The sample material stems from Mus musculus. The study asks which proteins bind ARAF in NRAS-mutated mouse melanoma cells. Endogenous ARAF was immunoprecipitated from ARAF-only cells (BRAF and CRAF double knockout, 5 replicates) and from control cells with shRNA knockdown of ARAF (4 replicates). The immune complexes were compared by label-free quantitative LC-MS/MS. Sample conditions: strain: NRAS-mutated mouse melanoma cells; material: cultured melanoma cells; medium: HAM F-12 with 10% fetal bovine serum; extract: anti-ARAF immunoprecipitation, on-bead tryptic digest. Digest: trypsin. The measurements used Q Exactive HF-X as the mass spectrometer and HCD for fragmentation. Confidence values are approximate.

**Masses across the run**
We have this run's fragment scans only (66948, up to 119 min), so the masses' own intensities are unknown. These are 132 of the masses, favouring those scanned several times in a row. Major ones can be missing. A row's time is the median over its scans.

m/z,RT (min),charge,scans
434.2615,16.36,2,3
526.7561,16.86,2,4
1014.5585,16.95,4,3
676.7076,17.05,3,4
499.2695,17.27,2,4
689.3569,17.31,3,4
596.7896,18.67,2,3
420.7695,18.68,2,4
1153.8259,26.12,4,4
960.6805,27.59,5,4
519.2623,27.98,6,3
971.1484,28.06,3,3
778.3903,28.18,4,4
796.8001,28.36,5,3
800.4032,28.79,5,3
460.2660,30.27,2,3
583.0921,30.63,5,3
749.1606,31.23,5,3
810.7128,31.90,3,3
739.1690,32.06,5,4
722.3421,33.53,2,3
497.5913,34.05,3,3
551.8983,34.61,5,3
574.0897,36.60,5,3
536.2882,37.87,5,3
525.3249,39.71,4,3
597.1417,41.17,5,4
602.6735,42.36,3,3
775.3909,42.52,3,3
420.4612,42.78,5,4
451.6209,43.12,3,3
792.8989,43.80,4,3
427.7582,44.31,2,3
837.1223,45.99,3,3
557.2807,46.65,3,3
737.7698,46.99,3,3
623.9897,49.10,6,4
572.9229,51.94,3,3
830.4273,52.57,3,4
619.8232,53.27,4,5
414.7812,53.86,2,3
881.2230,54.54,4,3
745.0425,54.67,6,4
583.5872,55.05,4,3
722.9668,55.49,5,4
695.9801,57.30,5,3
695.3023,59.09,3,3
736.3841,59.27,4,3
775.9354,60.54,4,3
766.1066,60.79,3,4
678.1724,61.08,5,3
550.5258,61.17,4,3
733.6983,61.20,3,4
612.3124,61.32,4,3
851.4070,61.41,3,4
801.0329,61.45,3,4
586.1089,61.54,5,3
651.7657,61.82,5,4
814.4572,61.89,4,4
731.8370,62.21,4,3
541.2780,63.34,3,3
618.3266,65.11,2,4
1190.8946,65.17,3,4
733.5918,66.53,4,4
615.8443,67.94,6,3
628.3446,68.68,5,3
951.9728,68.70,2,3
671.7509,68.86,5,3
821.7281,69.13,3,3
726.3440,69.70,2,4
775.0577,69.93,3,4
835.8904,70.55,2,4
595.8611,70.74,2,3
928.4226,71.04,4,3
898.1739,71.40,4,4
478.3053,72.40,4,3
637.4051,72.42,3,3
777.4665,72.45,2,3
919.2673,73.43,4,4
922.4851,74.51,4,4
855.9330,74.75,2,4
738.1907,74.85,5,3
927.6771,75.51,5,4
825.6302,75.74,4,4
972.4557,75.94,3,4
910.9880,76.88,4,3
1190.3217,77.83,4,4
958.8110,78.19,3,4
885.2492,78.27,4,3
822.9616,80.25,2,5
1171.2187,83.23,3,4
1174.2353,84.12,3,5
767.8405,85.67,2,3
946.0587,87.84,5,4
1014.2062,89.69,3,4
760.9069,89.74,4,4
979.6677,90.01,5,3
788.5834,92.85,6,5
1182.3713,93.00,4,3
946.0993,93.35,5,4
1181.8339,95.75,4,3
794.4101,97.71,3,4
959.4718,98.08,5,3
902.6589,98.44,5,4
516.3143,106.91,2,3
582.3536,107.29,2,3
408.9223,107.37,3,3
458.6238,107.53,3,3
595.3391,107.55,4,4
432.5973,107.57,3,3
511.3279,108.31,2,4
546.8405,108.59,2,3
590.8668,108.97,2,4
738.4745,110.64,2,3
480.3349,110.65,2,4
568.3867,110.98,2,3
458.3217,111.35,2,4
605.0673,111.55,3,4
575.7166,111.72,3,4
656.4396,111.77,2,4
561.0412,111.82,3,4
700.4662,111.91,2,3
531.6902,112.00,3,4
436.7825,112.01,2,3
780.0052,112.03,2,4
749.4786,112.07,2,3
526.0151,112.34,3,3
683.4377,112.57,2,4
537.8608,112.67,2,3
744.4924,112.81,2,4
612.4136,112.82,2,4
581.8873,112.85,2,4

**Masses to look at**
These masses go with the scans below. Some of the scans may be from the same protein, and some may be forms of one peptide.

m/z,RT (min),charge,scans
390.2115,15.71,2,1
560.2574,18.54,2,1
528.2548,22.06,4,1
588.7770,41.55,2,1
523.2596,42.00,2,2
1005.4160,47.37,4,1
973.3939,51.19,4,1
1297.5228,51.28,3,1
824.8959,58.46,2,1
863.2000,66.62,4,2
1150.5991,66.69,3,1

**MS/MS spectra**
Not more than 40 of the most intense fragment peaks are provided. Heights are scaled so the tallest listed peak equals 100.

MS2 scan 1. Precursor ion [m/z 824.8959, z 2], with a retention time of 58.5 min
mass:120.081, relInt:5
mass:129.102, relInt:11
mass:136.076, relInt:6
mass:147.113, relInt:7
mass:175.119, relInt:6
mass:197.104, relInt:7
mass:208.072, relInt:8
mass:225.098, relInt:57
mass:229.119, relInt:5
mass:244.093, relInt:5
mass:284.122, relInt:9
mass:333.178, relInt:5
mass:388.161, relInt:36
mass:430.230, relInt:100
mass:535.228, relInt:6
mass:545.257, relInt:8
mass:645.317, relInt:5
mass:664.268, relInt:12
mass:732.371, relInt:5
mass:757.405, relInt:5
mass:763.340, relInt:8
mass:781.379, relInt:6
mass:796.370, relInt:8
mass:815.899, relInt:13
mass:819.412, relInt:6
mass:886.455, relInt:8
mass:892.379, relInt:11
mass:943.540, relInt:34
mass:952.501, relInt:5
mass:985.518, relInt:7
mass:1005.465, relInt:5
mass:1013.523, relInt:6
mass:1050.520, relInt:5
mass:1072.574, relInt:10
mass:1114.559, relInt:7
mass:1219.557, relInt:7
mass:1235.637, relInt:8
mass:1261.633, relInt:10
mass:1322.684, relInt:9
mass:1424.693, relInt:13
Peptide call: SHYFEVEIVDPGEK (confident, 99%)
Peak labels:
120.081 Imm-F
129.102 y1-H2O
136.076 Imm-Y
147.113 y1
197.104 a2
225.098 b2
284.122 int PGE
333.178 y3
388.161 b3
430.230 y4
535.228 b4
545.257 y5
664.268 b5
757.405 y7
763.340 b6
781.379 y13++
815.899 parent-H2O++
886.455 y8
892.379 b7
985.518 y9
1005.465 b8
1114.559 y10
1219.557 b10
1261.633 y11
1424.693 y12
Another precursor seems to contribute: LDVSYEPMIVKEAR (2+, m/z 825.43): y1 175.119, b2 229.119, y8 943.540, y9 1072.574, y10 1235.637, y11 1322.684

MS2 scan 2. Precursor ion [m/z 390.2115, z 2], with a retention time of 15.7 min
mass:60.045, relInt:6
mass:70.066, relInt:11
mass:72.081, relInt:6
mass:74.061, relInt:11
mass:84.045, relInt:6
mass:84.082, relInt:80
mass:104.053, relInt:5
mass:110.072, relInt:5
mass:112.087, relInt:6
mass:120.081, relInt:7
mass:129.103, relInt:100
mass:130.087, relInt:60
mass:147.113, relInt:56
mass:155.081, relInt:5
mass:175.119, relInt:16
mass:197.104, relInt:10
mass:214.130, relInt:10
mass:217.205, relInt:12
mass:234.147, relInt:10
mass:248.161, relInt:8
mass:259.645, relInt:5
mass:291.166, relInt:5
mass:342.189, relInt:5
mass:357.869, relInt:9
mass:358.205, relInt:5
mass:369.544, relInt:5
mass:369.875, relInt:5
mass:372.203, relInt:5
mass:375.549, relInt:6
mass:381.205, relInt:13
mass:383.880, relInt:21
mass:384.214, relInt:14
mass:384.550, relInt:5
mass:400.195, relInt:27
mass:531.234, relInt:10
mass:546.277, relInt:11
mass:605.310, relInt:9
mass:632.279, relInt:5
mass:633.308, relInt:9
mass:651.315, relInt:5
Peptide call: GRQFGSK (confident, 98%)
Peak labels:
60.045 Imm-S
84.045 Imm-Q-NH3
84.082 Imm-K-NH3
112.087 Imm-R-NH3
120.081 Imm-F
129.103 y1-H2O
130.087 y1-NH3
147.113 y1
197.104 b2-NH3
214.130 b2
234.147 y2
291.166 y3
342.189 b3
381.205 parent-H2O++
546.277 b5
633.308 b6

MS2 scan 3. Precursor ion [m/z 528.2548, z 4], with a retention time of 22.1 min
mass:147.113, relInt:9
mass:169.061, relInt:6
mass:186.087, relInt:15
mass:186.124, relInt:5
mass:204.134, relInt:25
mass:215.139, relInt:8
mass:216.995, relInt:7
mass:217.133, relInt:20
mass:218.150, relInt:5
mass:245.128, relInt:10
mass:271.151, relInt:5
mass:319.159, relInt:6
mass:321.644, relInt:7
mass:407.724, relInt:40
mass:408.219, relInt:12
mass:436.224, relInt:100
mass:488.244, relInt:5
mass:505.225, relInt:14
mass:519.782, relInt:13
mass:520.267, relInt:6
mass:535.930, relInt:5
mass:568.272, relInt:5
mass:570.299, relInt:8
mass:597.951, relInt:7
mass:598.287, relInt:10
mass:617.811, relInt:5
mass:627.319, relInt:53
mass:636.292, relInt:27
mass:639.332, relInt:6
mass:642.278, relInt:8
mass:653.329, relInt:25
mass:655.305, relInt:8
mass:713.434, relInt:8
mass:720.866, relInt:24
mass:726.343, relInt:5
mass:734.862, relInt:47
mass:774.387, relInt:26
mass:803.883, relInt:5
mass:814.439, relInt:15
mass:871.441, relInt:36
Peptide call: NRHPGWSRGSVAYHADDGK (confident, 99%)
Peak labels:
147.113 y1
186.124 y2-H2O
204.134 y2
271.151 b2
319.159 y3
321.644 y6++
505.225 y5
535.930 b14+++
568.272 b10++
597.951 b16+++
598.287 b16+++ M+1
617.811 b11++
636.292 b17+++
642.278 y6
653.329 b12++
655.305 b18+++
726.343 b13-NH3++
734.862 b13++

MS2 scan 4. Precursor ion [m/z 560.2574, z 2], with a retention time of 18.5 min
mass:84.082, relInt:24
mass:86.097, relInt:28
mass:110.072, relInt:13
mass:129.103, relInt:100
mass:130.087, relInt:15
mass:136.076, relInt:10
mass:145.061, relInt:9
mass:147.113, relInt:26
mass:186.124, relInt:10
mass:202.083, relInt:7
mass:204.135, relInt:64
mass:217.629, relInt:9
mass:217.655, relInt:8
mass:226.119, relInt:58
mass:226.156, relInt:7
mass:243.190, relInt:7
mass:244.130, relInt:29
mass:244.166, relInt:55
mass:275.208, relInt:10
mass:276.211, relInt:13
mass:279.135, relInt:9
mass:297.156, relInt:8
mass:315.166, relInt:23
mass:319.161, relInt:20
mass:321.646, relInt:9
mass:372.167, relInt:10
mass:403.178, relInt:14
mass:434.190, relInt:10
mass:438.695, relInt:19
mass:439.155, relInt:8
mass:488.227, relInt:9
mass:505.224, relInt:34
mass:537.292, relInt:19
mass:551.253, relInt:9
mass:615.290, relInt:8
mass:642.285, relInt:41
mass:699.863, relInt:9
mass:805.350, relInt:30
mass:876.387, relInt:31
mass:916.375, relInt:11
Relative to scan 3, this peptide measures about 990.49 Da lighter. Shared peaks include scan 3's y1, y2, y3, y5, y6 and y6++.
Peptide call: GSVAYHADDGK (confident, 99%)
Peak labels:
84.082 Imm-K-NH3
110.072 Imm-H
129.103 y1-H2O
130.087 y1-NH3
136.076 Imm-Y
145.061 b2
147.113 y1
186.124 y2-H2O
204.135 y2
226.119 b3-H2O
244.130 b3
297.156 b4-H2O
315.166 b4
319.161 y3
321.646 y6++
372.167 int AYH
403.178 y7++
434.190 y4
438.695 y8++
439.155 int HADD
488.227 y9++
505.224 y5
551.253 parent-H2O++
615.290 b6
642.285 y6
805.350 y7
876.387 y8
916.375 b9

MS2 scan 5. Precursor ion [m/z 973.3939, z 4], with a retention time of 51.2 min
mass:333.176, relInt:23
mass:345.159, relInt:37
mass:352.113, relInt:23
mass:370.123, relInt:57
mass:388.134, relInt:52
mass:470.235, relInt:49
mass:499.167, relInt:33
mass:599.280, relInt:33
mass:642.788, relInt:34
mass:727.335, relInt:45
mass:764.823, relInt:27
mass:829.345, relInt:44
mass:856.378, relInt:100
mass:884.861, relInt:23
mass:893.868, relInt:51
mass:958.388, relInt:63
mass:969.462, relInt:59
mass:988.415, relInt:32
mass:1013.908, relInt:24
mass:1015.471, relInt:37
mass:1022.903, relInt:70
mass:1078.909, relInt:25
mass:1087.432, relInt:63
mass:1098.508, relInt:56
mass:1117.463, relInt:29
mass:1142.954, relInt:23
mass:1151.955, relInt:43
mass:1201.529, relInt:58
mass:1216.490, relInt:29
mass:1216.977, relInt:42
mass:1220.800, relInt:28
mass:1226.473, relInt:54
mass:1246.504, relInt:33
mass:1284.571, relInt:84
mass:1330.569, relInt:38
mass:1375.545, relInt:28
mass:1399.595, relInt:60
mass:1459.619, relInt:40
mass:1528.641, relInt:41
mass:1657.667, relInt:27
Peptide call: NVMYLHQEGEEEEEEEEEEEDGEEIEQEHEGK (confident, 99%)
Peak labels:
333.176 y3
345.159 b3
370.123 int EEE-H2O
388.134 int EEE
470.235 y4
599.280 y5
642.788 y11++
727.335 y6
764.823 y13++
829.345 y14++
856.378 y7
884.861 y15-H2O++
893.868 y15++
958.388 y16++
969.462 y8
1013.908 y17-H2O++
1015.471 b8
1022.903 y17++
1078.909 y18-NH3++
1087.432 y18++
1098.508 y9
1142.954 y19-H2O++
1151.955 y19++
1201.529 b10
1226.473 y30+++
1284.571 y11
1330.569 b11
1399.595 y12
1459.619 b12
1528.641 y13
1657.667 y14

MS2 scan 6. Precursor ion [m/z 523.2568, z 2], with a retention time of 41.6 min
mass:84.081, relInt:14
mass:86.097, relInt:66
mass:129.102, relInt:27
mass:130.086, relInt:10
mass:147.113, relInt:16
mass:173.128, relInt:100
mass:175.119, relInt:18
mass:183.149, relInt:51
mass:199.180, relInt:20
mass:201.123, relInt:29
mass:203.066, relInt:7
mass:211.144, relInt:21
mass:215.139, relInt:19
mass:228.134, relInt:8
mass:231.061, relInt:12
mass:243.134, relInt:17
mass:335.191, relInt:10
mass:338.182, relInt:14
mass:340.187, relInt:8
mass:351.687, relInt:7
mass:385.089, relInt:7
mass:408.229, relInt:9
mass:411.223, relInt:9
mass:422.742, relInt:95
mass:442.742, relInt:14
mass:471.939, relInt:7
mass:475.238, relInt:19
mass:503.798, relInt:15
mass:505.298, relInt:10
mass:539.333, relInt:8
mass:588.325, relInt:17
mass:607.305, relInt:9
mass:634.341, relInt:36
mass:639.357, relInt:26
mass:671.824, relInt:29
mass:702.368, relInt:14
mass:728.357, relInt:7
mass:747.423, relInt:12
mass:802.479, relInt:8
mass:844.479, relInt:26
Peptide call: DDLNLHYR (confident, 99%)
Peak labels:
86.097 Imm-L/I
175.119 y1
203.066 a2
231.061 b2
338.182 y2
351.687 y5++
408.229 y6++
475.238 y3
588.325 y4
702.368 y5

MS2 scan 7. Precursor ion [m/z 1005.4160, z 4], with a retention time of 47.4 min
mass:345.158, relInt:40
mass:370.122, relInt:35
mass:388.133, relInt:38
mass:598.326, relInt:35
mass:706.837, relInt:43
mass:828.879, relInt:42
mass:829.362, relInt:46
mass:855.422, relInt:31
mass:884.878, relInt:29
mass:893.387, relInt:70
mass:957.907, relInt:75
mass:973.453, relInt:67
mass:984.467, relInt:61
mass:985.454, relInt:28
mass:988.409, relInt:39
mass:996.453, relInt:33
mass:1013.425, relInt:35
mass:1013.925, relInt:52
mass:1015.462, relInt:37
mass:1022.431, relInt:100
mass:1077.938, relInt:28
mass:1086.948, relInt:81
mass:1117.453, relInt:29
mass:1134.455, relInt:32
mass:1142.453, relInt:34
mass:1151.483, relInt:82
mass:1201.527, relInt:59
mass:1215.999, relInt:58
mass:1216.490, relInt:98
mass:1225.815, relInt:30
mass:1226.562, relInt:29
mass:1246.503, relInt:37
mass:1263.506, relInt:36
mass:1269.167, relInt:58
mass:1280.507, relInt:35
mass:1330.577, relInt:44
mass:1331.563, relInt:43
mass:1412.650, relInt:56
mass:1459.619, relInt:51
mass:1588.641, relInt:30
Compared with scan 5, this peptide measures about 128.09 Da heavier. Recurring here: that scan's b3, b8, b10, b11 and b12. Shifted by that mass, divided by the ion's charge: scan 5's y4 to 598.326 (y5 here), y6 to 855.422 (y7 here), y7 to 984.467 (y8 here), y11 to 1412.650 (y12 here), y11++ to 706.837 (y12++ here).
Peptide call: NVMYLHQEGEEEEEEEEEEEDGEEIEQEHEGKK (confident, 99%)
Peak labels:
345.158 b3
370.122 int EEE-H2O
388.133 int EEE
598.326 y5
706.837 y12++
828.879 y14++
855.422 y7
884.878 y15-NH3++
893.387 y15++
957.907 y16++
984.467 y8
988.409 b16++
1013.425 y17-H2O++
1013.925 y17-NH3++
1015.462 b8
1022.431 y17++
1077.938 y18-H2O++
1086.948 y18++
1117.453 b18++
1142.453 y19-H2O++
1151.483 y19++
1201.527 b10
1215.999 y20++
1216.490 y20++ M+1
1246.503 b20++
1269.167 y31+++
1280.507 y21++
1330.577 b11
1412.650 y12
1459.619 b12
1588.641 b13

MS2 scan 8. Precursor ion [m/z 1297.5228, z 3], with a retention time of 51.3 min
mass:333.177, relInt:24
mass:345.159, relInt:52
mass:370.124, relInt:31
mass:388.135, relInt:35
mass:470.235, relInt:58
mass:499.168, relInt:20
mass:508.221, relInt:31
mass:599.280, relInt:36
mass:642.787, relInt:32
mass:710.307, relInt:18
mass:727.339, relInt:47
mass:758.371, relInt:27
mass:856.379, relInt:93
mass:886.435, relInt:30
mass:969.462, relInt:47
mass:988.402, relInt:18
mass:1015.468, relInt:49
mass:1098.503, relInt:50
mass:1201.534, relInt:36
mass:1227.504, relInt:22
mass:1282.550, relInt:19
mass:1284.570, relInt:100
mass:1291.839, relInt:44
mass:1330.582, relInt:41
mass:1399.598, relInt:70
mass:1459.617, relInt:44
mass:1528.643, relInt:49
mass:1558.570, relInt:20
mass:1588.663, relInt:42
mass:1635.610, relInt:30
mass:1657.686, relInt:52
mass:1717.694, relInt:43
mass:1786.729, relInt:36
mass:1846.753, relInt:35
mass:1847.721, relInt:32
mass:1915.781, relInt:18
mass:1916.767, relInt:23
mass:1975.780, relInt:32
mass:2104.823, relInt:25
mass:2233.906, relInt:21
The same neutral mass as scan 5, at another charge and at about the same time. Shared peaks include scan 5's y7, y8, y9, y11, y11++, y12, y13 and y14.
Peptide call: NVMYLHQEGEEEEEEEEEEEDGEEIEQEHEGK (confident, 99%)
Peak labels:
333.177 y3
345.159 b3
370.124 int EEE-H2O
388.135 int EEE
470.235 y4
508.221 b4
599.280 y5
642.787 y11++
710.307 y6-NH3
727.339 y6
758.371 b6
856.379 y7
886.435 b7
969.462 y8
988.402 b16++
1015.468 b8
1098.503 y9
1201.534 b10
1284.570 y11
1291.839 parent-NH3+++
1330.582 b11
1399.598 y12
1459.617 b12
1528.643 y13
1558.570 y26-NH3++
1588.663 b13
1635.610 y27++
1657.686 y14
1717.694 b14
1786.729 y15
1846.753 b15
1915.781 y16
1975.780 b16
2104.823 b17
2233.906 b18

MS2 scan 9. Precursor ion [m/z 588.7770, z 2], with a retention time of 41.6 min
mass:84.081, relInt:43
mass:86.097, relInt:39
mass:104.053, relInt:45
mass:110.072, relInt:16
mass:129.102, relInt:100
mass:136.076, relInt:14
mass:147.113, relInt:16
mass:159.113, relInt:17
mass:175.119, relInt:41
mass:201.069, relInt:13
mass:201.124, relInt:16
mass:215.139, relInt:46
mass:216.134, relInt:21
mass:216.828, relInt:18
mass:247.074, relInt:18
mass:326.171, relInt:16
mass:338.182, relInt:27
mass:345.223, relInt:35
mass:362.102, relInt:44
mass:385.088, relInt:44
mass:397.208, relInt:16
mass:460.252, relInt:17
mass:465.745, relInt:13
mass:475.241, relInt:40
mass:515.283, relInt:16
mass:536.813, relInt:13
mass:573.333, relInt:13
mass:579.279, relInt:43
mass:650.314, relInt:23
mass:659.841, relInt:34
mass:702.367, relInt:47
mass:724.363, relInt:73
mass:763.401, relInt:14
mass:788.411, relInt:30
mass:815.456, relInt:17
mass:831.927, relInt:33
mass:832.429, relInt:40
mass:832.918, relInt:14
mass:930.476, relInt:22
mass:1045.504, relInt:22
Against scan 6, the neutral mass is about 131.04 Da heavier. Shared peaks include that scan's y1, y2, y3 and y5. Moved by the same mass: that scan's b2 to 362.102 (b3 here).
Peptide call: MDDLNLHYR (confident, 99%)
Peak labels:
86.097 Imm-L/I
104.053 Imm-M
110.072 Imm-H
136.076 Imm-Y
175.119 y1
247.074 b2
338.182 y2
362.102 b3
465.745 y7++
475.241 y3
702.367 y5
815.456 y6
930.476 y7
1045.504 y8

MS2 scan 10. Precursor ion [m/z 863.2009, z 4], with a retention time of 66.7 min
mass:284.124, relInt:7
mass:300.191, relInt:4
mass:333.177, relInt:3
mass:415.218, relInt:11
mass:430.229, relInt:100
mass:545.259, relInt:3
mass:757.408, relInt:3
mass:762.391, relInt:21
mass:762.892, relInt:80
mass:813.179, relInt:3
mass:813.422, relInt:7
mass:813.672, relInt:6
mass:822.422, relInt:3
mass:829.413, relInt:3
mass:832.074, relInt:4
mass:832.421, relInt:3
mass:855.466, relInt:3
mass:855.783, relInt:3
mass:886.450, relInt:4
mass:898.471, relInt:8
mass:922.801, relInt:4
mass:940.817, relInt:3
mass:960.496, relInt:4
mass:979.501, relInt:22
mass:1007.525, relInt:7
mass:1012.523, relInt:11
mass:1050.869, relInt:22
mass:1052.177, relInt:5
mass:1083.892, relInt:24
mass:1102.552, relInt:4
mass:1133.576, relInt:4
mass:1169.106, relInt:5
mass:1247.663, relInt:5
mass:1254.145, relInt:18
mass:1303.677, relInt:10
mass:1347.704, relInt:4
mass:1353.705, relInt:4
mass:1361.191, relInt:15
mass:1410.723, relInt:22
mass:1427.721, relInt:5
Against scan 1, this peptide measures about 1801.00 Da heavier. Shared peaks include scan 1's y3, y4, y5, y7 and y8.
Peptide call: SIVDVGLAQARHPLSTRSHYFEVEIVDPGEK (fairly confident, 90%)
Peak labels:
284.124 int PGE
300.191 b3
333.177 y3
415.218 b4
430.229 y4
545.259 y5
757.408 y7
822.422 b22+++
886.450 y8
898.471 b24+++
922.801 y24+++
960.496 y25+++
979.501 y26+++
1007.525 b27+++
1012.523 y27+++
1050.869 y28+++
1083.892 y29+++

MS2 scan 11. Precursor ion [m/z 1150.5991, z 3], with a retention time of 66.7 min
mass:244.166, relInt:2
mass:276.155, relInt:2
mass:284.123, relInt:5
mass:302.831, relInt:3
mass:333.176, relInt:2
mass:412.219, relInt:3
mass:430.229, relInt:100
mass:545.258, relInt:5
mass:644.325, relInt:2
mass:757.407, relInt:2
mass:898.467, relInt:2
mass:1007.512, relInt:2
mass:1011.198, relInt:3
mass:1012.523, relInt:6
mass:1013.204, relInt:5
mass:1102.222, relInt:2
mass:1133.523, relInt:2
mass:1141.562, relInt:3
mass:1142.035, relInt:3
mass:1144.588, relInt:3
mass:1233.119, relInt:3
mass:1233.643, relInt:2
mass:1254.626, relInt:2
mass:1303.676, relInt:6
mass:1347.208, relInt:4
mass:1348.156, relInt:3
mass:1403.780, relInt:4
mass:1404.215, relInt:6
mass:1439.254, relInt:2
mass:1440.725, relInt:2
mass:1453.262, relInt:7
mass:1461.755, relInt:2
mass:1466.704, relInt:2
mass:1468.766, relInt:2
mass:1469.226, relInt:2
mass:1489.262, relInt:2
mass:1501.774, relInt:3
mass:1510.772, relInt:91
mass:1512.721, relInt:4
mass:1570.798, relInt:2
The same neutral mass as scan 10, at another charge and at about the same time. Recurring here: scan 10's y3, y4, y5 and y7.
Peptide call: SIVDVGLAQARHPLSTRSHYFEVEIVDPGEK (fairly confident, 90%)
Peak labels:
276.155 y2
284.123 int PGE
333.176 y3
412.219 y4-H2O
430.229 y4
545.258 y5
644.325 y6
757.407 y7
1144.588 parent-H2O+++
1233.119 b22++
1347.208 b24++
1453.262 b26++
1468.766 y26++
1501.774 b27-H2O++
1510.772 b27++

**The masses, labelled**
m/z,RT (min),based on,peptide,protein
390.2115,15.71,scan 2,GRQFGSK,Spryd3
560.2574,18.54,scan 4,GSVAYHADDGK,Spryd3
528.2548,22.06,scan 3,NRHPGWSRGSVAYHADDGK,Spryd3
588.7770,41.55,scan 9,MDDLNLHYR,Spryd3
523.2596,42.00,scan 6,DDLNLHYR,Spryd3
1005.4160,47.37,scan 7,NVMYLHQEGEEEEEEEEEEEDGEEIEQEHEGKK,Spryd3
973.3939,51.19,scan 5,NVMYLHQEGEEEEEEEEEEEDGEEIEQEHEGK,Spryd3
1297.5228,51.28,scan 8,NVMYLHQEGEEEEEEEEEEEDGEEIEQEHEGK,Spryd3
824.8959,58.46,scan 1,SHYFEVEIVDPGEK,Spryd3
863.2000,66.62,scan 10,SIVDVGLAQARHPLSTRSHYFEVEIVDPGEK,Spryd3
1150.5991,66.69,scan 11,SIVDVGLAQARHPLSTRSHYFEVEIVDPGEK,Spryd3

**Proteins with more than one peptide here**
- Scans 1, 2, 3, 4, 5, 6, 7, 8, 9, 10 and 11: 9 peptides of SPRY domain containing 3 (Spryd3, E9Q9B3). These scans cover residues 15-23, 132-138, 241-271, 286-304 and 364-396 of its 442 residues.